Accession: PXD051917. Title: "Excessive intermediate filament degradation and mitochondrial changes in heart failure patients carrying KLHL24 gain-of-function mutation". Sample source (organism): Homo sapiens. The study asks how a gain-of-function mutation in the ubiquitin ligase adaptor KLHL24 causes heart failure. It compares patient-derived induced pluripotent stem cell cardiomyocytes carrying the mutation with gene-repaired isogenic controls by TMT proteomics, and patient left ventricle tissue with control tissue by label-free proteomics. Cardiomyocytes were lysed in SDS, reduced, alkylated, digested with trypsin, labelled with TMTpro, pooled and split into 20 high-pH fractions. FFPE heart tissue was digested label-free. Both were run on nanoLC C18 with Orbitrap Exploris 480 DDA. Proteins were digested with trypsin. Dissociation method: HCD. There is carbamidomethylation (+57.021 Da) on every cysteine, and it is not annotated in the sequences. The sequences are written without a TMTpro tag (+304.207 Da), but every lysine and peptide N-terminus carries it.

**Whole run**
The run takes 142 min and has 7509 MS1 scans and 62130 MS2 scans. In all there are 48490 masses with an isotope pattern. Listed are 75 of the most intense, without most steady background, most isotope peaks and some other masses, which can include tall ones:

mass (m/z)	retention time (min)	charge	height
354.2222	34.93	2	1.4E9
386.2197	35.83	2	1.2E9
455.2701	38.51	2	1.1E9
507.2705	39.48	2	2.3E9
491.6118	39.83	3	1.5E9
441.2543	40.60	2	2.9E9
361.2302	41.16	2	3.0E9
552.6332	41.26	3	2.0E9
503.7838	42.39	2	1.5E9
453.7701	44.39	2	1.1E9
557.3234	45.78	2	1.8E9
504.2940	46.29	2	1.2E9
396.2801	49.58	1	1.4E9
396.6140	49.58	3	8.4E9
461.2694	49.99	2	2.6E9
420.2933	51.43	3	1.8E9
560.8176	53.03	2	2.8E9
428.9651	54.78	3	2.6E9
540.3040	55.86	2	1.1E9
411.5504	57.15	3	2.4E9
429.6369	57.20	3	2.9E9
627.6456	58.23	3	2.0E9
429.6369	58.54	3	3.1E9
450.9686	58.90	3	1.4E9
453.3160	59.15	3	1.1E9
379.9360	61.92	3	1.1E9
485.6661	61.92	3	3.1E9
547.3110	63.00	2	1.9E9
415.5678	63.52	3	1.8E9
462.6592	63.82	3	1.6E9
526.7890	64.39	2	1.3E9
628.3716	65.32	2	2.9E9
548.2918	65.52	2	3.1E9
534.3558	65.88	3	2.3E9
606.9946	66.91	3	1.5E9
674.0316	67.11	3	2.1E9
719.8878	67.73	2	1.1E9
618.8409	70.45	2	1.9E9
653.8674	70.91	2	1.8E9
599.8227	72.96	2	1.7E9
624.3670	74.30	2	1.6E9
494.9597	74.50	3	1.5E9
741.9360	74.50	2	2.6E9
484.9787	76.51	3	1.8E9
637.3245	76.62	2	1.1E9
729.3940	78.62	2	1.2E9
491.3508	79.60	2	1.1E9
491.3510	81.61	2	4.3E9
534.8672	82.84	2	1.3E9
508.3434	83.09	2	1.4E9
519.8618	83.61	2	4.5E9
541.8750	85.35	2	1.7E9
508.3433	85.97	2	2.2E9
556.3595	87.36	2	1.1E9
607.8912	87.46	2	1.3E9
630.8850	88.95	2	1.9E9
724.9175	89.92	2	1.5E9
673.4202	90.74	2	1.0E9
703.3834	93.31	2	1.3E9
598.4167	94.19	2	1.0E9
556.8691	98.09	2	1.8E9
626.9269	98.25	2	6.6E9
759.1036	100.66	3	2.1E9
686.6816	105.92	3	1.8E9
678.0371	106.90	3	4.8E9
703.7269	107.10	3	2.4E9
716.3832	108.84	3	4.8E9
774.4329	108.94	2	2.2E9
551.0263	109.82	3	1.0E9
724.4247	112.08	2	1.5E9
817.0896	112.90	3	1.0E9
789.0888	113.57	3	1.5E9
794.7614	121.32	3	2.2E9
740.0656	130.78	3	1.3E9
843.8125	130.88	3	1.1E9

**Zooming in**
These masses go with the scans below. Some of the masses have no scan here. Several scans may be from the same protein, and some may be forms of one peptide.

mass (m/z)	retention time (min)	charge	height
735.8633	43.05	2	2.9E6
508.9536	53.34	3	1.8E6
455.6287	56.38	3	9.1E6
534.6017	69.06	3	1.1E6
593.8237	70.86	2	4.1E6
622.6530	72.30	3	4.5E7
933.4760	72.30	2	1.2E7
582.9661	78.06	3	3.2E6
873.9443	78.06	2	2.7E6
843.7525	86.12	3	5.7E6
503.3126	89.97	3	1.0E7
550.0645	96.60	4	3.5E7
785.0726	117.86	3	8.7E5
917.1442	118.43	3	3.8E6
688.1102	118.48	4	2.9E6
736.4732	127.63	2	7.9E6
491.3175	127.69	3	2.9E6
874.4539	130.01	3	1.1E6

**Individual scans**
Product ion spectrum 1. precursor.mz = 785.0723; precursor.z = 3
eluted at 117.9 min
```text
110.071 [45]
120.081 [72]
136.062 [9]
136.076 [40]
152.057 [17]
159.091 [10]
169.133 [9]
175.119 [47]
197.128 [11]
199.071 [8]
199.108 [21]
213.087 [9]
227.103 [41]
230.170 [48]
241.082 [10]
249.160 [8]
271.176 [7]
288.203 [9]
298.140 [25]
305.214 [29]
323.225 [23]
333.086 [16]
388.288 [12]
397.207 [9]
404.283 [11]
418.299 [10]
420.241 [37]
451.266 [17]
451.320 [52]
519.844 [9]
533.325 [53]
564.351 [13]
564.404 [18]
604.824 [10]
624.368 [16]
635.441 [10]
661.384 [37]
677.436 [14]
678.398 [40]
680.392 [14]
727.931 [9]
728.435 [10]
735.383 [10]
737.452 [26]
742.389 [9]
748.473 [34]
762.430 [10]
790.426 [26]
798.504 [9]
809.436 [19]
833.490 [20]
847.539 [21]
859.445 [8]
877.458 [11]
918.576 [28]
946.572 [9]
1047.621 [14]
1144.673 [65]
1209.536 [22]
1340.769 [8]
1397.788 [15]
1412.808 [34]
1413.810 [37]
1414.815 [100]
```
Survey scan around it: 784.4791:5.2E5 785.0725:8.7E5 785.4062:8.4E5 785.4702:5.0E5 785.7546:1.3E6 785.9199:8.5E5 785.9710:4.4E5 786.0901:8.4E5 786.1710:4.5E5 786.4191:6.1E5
Top candidate: DIQESCGDPEAVALIYLR, probability 99%
Peak identities:
136.076 immonium Y
175.119 y1
271.176 y2-NH3
288.203 y2
298.140 int(PEA)
305.214 cleaved tag
333.086 int(CGD)
397.207 int(PEAV)
420.241 b1
451.266 y3
533.325 b2
564.351 y4
661.384 b3
677.436 y5
748.473 y6
762.430 a4
790.426 b4
847.539 y7
859.445 b5-H2O
877.458 b5
918.576 y8
1047.621 y9
1144.673 y10
1209.536 b8

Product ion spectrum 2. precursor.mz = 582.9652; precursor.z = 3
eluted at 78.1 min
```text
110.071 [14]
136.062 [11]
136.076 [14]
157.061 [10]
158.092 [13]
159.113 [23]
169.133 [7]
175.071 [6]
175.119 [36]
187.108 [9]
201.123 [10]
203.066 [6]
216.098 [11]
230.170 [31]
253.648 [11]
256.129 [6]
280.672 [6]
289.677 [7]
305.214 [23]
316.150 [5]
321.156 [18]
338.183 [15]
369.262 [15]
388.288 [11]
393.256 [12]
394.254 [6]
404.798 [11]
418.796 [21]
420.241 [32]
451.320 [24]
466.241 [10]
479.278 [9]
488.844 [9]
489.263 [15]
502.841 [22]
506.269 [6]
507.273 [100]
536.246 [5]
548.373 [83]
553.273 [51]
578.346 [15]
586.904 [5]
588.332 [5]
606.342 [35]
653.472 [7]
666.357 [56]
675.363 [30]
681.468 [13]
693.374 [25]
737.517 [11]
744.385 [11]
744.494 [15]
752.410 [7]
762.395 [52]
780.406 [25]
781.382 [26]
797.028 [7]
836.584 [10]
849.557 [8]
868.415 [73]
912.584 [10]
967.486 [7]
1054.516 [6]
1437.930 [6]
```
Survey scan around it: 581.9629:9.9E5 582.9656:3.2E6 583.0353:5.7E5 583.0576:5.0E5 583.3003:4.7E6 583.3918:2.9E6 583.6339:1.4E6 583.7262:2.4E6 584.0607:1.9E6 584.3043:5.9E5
Top candidate: DSVSSVSDISQYR, probability 99%
Peak identities:
136.076 immonium Y
157.061 int(SS-H2O)
158.092 y1-NH3
159.113 int(SV-CO)
175.071 int(SS)
175.119 y1
187.108 int(SV)
201.123 int(IS)
203.066 int(SD)
216.098 int(SQ)
305.214 cleaved tag
316.150 int(SDI)
321.156 y2-NH3
338.183 y2
420.241 b1
466.241 y3
479.278 a2
489.263 b2-H2O
507.273 b2
536.246 y4-NH3
553.273 y4
578.346 a3
588.332 b3-H2O
606.342 b3
666.357 y5
675.363 b4-H2O
693.374 b4
752.410 a5
762.395 b5-H2O
780.406 b5
781.382 y6
868.415 y7
967.486 y8
1054.516 y9

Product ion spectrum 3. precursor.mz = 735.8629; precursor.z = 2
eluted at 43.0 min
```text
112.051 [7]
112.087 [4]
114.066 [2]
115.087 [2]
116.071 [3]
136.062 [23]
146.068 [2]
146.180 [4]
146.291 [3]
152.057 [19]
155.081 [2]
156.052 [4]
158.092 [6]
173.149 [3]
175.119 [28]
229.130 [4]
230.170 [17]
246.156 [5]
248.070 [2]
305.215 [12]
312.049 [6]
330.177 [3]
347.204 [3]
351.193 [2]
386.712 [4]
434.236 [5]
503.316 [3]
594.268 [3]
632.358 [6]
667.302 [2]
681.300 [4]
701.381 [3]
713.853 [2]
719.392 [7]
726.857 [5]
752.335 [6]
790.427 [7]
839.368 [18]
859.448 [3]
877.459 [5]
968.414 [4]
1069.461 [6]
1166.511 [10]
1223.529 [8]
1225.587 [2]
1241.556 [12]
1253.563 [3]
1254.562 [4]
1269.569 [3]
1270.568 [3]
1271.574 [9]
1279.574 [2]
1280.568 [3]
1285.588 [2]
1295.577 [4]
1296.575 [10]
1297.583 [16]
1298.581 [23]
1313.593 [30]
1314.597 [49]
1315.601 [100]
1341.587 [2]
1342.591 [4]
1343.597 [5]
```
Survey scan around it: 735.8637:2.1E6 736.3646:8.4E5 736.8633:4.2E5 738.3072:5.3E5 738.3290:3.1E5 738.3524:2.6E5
Top candidate: PTESASCSTAR, probability 99%
Peak identities:
112.087 immonium R-NH3
158.092 y1-NH3
175.119 y1
229.130 y2-NH3
246.156 y2
305.215 cleaved tag
330.177 y3-NH3
347.204 y3
434.236 y4
503.316 b2
594.268 y5
632.358 b3
681.300 y6
701.381 b4-H2O
719.392 b4
726.857 prec-H2O^2
752.335 y7
790.427 b5
839.368 y8
859.448 b6-H2O
877.459 b6
968.414 y9
1069.461 y10

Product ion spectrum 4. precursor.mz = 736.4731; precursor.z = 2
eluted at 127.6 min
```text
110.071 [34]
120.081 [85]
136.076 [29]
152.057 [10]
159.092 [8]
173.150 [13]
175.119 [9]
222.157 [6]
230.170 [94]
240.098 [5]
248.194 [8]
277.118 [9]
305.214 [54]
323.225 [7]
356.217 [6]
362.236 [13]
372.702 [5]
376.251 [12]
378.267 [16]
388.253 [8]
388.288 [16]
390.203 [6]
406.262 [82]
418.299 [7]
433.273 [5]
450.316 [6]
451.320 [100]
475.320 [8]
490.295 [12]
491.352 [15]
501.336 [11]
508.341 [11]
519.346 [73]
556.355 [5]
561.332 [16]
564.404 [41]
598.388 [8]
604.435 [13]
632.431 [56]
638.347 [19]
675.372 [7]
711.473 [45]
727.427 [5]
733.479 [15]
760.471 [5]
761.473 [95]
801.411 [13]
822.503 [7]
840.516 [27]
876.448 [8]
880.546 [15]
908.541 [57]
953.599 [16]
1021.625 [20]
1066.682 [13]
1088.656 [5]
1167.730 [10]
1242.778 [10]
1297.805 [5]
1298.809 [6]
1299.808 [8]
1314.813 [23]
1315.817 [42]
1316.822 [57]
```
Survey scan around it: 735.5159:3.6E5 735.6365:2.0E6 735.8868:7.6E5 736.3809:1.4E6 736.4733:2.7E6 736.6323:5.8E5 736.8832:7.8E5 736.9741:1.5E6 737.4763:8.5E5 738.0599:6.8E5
Top candidate: TLLEFLK, probability 99%
Peak identities:
120.081 immonium F
277.118 int(EF)
305.214 cleaved tag
356.217 int(LLE)
378.267 a1
390.203 int(LEF)
406.262 b1
451.320 y1
491.352 a2
501.336 b2-H2O
519.346 b2
564.404 y2
604.435 a3
632.431 b3
711.473 y3
733.479 a4
761.473 b4
822.503 y4-H2O
840.516 y4
880.546 a5
908.541 b5
953.599 y5
1021.625 b6
1066.682 y6

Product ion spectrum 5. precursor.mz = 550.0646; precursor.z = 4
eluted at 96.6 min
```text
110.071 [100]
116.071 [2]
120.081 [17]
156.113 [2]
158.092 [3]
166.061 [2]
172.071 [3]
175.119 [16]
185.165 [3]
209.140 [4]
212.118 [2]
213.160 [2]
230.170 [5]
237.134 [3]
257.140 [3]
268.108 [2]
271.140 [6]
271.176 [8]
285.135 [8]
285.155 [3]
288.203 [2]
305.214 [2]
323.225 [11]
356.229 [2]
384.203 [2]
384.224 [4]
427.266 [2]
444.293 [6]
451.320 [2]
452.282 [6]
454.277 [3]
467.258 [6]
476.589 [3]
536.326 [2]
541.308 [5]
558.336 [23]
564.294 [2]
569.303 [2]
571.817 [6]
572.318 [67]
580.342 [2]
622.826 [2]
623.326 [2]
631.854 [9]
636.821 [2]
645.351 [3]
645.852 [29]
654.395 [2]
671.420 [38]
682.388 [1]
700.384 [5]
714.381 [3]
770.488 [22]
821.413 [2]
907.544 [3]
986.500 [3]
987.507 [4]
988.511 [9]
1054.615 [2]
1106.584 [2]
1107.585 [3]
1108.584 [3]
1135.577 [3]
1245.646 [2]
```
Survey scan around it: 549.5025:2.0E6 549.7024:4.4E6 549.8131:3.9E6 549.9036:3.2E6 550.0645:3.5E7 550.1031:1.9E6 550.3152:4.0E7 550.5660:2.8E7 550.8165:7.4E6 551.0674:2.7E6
Top candidate: unassigned

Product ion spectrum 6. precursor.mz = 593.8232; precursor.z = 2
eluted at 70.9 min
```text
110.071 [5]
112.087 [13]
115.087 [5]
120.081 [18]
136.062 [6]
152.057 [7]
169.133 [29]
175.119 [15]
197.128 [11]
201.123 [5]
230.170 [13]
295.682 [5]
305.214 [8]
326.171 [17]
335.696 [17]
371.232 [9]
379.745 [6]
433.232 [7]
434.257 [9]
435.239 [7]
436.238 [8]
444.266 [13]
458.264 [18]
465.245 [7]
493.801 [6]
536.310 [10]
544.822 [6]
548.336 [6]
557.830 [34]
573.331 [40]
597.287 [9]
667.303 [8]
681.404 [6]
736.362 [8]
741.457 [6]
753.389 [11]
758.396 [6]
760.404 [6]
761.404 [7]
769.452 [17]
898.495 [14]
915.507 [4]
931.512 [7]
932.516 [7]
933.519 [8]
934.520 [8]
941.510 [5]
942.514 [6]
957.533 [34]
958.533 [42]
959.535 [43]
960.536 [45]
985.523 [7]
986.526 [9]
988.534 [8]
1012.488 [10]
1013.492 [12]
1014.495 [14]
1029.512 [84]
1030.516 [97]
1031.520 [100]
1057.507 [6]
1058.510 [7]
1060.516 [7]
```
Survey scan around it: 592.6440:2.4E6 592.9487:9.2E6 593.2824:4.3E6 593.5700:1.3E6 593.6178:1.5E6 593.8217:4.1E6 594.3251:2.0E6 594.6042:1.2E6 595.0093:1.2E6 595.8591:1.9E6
Top candidate: no confident match

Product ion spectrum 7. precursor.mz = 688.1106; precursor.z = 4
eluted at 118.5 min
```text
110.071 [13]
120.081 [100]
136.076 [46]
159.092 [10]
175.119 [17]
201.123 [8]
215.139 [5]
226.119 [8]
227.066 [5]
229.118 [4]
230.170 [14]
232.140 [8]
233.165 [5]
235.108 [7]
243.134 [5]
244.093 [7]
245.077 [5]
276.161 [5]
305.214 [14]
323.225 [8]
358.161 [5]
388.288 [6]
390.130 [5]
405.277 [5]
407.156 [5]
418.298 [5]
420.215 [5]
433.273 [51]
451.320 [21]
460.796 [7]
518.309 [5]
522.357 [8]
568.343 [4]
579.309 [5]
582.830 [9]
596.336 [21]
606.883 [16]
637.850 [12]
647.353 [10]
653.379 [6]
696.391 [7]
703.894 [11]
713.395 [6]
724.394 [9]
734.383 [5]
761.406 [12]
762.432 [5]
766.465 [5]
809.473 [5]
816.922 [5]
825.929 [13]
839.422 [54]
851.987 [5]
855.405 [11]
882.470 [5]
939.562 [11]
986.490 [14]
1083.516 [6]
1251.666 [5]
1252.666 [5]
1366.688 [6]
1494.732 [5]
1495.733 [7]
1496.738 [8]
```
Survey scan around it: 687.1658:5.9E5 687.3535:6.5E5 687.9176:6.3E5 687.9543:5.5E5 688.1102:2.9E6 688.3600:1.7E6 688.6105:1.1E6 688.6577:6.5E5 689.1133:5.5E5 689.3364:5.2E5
Top candidate: QYQDFLEDLEEDEAIRK, probability 99%
Peak identities:
120.081 immonium F
136.076 immonium Y
201.123 int(DL-CO)
215.139 int(LE-CO)
227.066 int(ED-H2O)
229.118 int(DL)
243.134 int(LE)
244.093 int(QD)
245.077 int(ED)
305.214 cleaved tag
358.161 int(LED)
405.277 a1
407.156 int(YQD)
433.273 b1
451.320 y1
460.796 y5^2
518.309 y6^2
568.343 a2
579.309 b2-NH3
582.830 y7^2
596.336 b2
647.353 y8^2
703.894 y9^2
724.394 b3
761.406 y10^2
816.922 y11-H2O^2
825.929 y11^2
839.422 b4
882.470 y12^2
986.490 b5
Likely also present: EYEEVEVLLSDK (3+, m/z 687.71): y3 653.379, y4 766.465, b4 855.405, b6 1083.516

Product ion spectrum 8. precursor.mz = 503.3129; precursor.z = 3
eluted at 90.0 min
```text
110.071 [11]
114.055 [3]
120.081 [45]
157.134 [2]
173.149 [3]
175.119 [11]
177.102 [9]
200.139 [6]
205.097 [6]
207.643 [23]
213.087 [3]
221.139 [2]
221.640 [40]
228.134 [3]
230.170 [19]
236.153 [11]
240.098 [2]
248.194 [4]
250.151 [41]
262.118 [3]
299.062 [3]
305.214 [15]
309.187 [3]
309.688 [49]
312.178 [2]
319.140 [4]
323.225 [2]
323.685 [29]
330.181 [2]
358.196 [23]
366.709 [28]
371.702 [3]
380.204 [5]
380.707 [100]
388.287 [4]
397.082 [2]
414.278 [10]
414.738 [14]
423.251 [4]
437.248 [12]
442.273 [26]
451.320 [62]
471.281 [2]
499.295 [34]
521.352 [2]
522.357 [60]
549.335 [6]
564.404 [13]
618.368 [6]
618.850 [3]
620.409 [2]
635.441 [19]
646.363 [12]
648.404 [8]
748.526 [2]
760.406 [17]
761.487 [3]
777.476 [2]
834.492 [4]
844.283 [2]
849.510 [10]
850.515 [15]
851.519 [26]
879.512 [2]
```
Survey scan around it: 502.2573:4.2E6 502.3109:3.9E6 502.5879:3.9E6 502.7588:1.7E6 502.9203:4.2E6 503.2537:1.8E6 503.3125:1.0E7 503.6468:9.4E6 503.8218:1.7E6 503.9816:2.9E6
Top candidate: HGFNLLAK, probability 99%
Peak identities:
110.071 immonium H
120.081 immonium F
177.102 int(GF-CO)
200.139 int(NL-CO)
205.097 int(GF)
221.640 b1^2
228.134 int(NL)
250.151 b2^2
262.118 int(FN)
305.214 cleaved tag
319.140 int(GFN)
323.685 b3^2
371.702 b4-H2O^2
380.707 b4^2
414.278 a1
437.248 b5^2
442.273 b1
451.320 y1
499.295 b2
522.357 y2
618.368 a3
635.441 y3
646.363 b3
748.526 y4
760.406 b4

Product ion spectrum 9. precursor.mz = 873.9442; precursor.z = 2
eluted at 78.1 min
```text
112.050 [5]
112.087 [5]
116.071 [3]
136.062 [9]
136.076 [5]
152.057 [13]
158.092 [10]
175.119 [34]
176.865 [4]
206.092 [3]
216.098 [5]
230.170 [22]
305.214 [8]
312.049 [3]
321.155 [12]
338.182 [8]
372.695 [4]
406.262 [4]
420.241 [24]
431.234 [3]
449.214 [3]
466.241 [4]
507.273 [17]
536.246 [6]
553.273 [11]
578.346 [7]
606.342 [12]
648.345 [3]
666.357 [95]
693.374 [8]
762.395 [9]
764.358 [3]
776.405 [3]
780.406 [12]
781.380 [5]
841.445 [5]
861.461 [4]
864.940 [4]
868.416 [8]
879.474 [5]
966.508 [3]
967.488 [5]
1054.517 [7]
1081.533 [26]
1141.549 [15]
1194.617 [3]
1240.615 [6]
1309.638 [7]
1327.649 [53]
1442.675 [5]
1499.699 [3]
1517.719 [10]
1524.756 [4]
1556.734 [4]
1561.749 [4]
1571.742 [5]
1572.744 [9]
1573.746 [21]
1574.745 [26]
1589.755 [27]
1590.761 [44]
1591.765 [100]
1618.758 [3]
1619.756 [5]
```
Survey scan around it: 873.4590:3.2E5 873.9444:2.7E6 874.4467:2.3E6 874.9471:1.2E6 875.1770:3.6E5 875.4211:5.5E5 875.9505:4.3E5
The same neutral mass as scan 2, at another charge and at about the same time. The peaks in common include scan 2's y2, y3, y4, y5, y6, y7, y8 and y9.
Top candidate: DSVSSVSDISQYR, probability 99%
Peak identities:
112.087 immonium R-NH3
136.076 immonium Y
158.092 y1-NH3
175.119 y1
216.098 int(SQ)
305.214 cleaved tag
321.155 y2-NH3
338.182 y2
420.241 b1
449.214 y3-NH3
466.241 y3
507.273 b2
536.246 y4-NH3
553.273 y4
578.346 a3
606.342 b3
648.345 y5-H2O
666.357 y5
693.374 b4
762.395 b5-H2O
764.358 y6-NH3
780.406 b5
781.380 y6
861.461 b6-H2O
864.940 prec-H2O^2
868.416 y7
879.474 b6
966.508 b7
967.488 y8
1054.517 y9
1081.533 b8
1141.549 y10
1194.617 b9
1240.615 y11
1309.638 y12-H2O
1327.649 y12

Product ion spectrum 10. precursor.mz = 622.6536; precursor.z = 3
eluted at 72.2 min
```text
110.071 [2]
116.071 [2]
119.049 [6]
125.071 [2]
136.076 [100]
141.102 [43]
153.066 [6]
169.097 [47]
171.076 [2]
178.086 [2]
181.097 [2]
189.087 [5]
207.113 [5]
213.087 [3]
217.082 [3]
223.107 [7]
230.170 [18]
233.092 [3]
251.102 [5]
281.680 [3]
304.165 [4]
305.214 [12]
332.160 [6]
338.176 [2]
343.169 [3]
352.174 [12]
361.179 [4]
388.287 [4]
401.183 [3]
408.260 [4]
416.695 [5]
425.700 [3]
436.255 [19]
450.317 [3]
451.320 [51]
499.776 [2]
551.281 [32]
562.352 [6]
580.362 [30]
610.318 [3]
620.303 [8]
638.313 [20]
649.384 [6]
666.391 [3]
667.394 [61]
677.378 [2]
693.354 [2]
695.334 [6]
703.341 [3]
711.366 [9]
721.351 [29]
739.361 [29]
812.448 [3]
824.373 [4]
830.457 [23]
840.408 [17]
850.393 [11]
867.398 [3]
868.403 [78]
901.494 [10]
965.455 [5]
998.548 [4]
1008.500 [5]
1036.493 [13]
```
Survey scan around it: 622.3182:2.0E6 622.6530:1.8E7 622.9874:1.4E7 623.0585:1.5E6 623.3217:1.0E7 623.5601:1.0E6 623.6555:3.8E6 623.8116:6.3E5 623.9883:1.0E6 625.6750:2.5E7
Top candidate: MDSTEPAYSEK, probability 99%
Peak identities:
136.076 immonium Y
141.102 int(PA-CO)
169.097 int(PA)
171.076 int(ST-H2O)
189.087 int(ST)
217.082 int(SE)
223.107 int(YS-CO)
233.092 int(YS-H2O)
251.102 int(YS)
281.680 y2-H2O^2
305.214 cleaved tag
332.160 int(PAY)
408.260 a1
436.255 b1
451.320 y1
499.776 y6^2
551.281 b2
562.352 y2-H2O
580.362 y2
610.318 a3
620.303 b3-H2O
638.313 b3
649.384 y3-H2O
667.394 y3
711.366 a4
721.351 b4-H2O
739.361 b4
812.448 y4-H2O
830.457 y4
840.408 a5
850.393 b5-H2O
868.403 b5
901.494 y5
965.455 b6
998.548 y6
1008.500 a7
1036.493 b7

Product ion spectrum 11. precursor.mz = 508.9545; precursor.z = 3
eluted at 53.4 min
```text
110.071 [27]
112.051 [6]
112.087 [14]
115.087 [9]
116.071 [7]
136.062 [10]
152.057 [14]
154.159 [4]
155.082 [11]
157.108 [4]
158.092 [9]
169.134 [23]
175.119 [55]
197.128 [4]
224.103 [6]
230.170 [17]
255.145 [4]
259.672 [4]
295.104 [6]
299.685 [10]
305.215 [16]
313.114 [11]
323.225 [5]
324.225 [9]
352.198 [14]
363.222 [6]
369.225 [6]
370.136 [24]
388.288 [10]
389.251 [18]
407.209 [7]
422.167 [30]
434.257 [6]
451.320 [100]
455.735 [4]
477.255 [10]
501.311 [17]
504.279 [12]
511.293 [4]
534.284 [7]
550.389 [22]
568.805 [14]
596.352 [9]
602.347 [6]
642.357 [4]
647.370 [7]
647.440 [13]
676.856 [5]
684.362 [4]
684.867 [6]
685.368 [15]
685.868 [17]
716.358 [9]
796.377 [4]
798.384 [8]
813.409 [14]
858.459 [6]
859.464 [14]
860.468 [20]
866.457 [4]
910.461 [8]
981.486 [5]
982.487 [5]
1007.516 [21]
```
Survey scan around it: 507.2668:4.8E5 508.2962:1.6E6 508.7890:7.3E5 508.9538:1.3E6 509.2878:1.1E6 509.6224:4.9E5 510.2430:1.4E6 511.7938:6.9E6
Top candidate: GRPPPPDDTLR, probability 99%
Peak identities:
112.087 immonium R-NH3
157.108 y1-H2O
158.092 y1-NH3
175.119 y1
259.672 b2^2
299.685 b3-NH3^2
305.215 cleaved tag
389.251 y3
407.209 y7^2
455.735 y8^2
501.311 b2-NH3
504.279 y4
511.293 b7^2
568.805 b8^2
716.358 y6
796.377 y7-NH3
813.409 y7
910.461 y8
1007.516 y9

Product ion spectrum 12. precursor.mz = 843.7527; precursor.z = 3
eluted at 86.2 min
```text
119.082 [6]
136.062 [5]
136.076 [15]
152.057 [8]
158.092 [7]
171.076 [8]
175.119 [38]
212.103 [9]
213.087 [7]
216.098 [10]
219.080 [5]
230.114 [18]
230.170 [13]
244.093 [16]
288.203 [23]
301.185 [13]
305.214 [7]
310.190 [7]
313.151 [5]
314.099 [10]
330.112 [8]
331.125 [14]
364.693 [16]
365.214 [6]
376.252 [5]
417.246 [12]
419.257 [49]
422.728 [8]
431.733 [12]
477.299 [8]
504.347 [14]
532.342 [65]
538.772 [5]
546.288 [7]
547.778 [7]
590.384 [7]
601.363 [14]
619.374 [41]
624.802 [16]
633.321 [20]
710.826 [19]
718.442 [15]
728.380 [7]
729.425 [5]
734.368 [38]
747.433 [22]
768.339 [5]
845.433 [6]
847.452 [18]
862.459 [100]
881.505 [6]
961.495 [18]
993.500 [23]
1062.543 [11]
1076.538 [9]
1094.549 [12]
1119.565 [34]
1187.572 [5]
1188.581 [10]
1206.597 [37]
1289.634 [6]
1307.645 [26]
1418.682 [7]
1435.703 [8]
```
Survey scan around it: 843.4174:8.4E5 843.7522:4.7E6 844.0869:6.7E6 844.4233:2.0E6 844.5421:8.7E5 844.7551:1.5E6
Top candidate: NISQDMTQTSGTNLTSEELR, probability 99%
Peak identities:
158.092 y1-NH3
175.119 y1
212.103 int(TQ-H2O)
216.098 int(SQ)
230.114 int(TQ)
244.093 int(QD)
288.203 y2
305.214 cleaved tag
331.125 int(SQD)
417.246 y3
419.257 b1
504.347 a2
532.342 b2
546.288 y4
601.363 b3-H2O
619.374 b3
633.321 y5
729.425 b4-H2O
734.368 y6
747.433 b4
845.433 b5-NH3
847.452 y7
862.459 b5
961.495 y8
993.500 b6
1062.543 y9
1076.538 b7-H2O
1094.549 b7
1119.565 y10
1188.581 y11-H2O
1206.597 y11
1289.634 y12-H2O
1307.645 y12
1418.682 y13-NH3
1435.703 y13

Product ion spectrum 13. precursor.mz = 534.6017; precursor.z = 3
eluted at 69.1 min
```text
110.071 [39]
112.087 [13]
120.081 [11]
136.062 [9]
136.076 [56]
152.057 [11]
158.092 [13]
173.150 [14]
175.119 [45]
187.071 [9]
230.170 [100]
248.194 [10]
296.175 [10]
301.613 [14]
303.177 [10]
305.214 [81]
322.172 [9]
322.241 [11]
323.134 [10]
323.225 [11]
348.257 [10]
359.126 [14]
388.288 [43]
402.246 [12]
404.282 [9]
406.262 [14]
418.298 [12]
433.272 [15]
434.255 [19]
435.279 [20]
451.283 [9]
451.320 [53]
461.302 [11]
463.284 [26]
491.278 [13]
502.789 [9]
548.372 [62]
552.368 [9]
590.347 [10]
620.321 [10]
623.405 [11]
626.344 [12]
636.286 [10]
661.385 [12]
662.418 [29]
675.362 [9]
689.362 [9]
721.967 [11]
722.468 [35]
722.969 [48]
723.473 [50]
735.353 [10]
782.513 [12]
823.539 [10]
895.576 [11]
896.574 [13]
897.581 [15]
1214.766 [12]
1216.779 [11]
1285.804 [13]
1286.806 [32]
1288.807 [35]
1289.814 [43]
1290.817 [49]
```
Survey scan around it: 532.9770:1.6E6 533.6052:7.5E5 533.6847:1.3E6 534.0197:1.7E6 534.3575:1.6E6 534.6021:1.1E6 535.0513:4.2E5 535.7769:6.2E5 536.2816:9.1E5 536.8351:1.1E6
Top candidate: GTYADDCLVQR, probability 85%
Peak identities:
112.087 immonium R-NH3
136.076 immonium Y
158.092 y1-NH3
175.119 y1
303.177 y2
305.214 cleaved tag
402.246 y3
463.284 b2
626.344 b3
675.362 y5

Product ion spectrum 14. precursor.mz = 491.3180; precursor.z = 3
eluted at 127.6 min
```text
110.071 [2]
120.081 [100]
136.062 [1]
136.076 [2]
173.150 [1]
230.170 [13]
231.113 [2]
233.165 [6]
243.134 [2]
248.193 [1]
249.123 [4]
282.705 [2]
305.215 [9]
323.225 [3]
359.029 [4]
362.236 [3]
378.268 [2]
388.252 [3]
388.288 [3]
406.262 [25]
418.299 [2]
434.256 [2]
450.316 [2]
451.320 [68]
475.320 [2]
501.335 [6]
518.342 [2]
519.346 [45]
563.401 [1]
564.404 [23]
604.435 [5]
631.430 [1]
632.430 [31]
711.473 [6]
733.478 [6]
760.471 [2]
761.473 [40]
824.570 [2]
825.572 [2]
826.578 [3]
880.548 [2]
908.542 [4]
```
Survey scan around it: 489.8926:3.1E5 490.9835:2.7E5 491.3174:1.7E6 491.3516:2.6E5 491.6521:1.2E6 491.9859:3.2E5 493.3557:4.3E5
The same neutral mass as scan 4, at another charge and at about the same time. Shared peaks include that scan's b1, b2, b3, b4, b5, y1, y2 and y3.
Top candidate: TLLEFLK, probability 99%
Peak identities:
120.081 immonium F
243.134 int(LE)
282.705 y2^2
305.215 cleaved tag
378.268 a1
406.262 b1
451.320 y1
501.335 b2-H2O
519.346 b2
564.404 y2
604.435 a3
632.430 b3
711.473 y3
733.478 a4
761.473 b4
880.548 a5
908.542 b5

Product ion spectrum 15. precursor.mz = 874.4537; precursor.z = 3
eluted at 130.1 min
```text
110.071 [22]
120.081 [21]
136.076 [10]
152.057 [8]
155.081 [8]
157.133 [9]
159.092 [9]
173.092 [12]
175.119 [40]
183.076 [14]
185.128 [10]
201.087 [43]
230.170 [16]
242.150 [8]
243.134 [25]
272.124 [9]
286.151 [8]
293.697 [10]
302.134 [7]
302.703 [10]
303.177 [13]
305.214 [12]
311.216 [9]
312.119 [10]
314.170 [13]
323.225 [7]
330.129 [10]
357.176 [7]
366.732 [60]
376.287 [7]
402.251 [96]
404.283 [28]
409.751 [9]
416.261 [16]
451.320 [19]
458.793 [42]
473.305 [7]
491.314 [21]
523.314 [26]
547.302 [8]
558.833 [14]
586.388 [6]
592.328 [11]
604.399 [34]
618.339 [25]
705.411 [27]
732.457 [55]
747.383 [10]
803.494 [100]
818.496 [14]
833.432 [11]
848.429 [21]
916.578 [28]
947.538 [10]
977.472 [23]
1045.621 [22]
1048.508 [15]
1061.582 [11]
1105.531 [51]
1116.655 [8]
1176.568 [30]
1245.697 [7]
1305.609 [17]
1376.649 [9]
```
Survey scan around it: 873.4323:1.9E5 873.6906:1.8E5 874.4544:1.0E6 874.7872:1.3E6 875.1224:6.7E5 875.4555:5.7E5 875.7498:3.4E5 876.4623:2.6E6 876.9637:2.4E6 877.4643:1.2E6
Top candidate: VSLQALEAEAEAGAETEAMLQR, probability 99%
Peak identities:
157.133 int(AL-CO)
173.092 int(EA-CO)
175.119 y1
183.076 int(EA-H2O)
185.128 int(AL)
201.087 int(EA)
242.150 int(LQ)
243.134 int(LE)
272.124 int(AEA)
286.151 y2-NH3
302.134 int(AET)
303.177 y2
305.214 cleaved tag
312.119 int(EAE-H2O)
314.170 int(ALE)
330.129 int(EAE)
376.287 a1
404.283 b1
416.261 y3
473.305 b2-H2O
491.314 b2
547.302 y4
586.388 b3-H2O
604.399 b3
618.339 y5
732.457 b4
747.383 y6
803.494 b5
848.429 y7
916.578 b6
977.472 y8
1045.621 b7
1048.508 y9
1105.531 y10
1116.655 b8
1176.568 y11
1245.697 b9
1305.609 y12
1376.649 y13

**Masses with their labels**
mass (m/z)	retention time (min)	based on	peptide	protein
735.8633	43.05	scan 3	PTESASCSTAR	WDR37
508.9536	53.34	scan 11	GRPPPPDDTLR	PLEKHH3
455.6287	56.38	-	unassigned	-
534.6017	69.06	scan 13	GTYADDCLVQR	FCF1
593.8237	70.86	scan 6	unassigned	-
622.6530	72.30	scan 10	MDSTEPAYSEK	EEF1A2
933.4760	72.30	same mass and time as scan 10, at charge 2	MDSTEPAYSEK	EEF1A2
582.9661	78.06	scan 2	DSVSSVSDISQYR	EPS8
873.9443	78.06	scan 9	DSVSSVSDISQYR	EPS8
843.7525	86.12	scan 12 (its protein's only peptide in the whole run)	NISQDMTQTSGTNLTSEELR	ATXN3 (rests on one peptide)
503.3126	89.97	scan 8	HGFNLLAK	EPS8
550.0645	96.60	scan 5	unassigned	-
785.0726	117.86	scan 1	DIQESCGDPEAVALIYLR	PLEKHH3
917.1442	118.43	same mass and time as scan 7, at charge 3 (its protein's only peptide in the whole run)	QYQDFLEDLEEDEAIRK	NMD3 (rests on one peptide)
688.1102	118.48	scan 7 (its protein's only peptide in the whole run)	QYQDFLEDLEEDEAIRK	NMD3 (rests on one peptide)
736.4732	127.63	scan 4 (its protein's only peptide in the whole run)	TLLEFLK	EIF2B1 (rests on one peptide)
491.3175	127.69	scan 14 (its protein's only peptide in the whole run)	TLLEFLK	EIF2B1 (rests on one peptide)
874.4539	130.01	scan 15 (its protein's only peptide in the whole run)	VSLQALEAEAEAGAETEAMLQR	NHSL3 (rests on one peptide)

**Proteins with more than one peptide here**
- Scans 1 and 11: 2 peptides of Pleckstrin homology domain-containing family H member 3 (PLEKHH3, Q7Z736). These scans cover residues 214-231 and 526-536 of its 793 residues.
- Scans 2, 8 and 9: 2 peptides of Epidermal growth factor receptor kinase substrate 8 (EPS8, Q12929). These scans cover residues 54-66 and 337-344 of its 822 residues.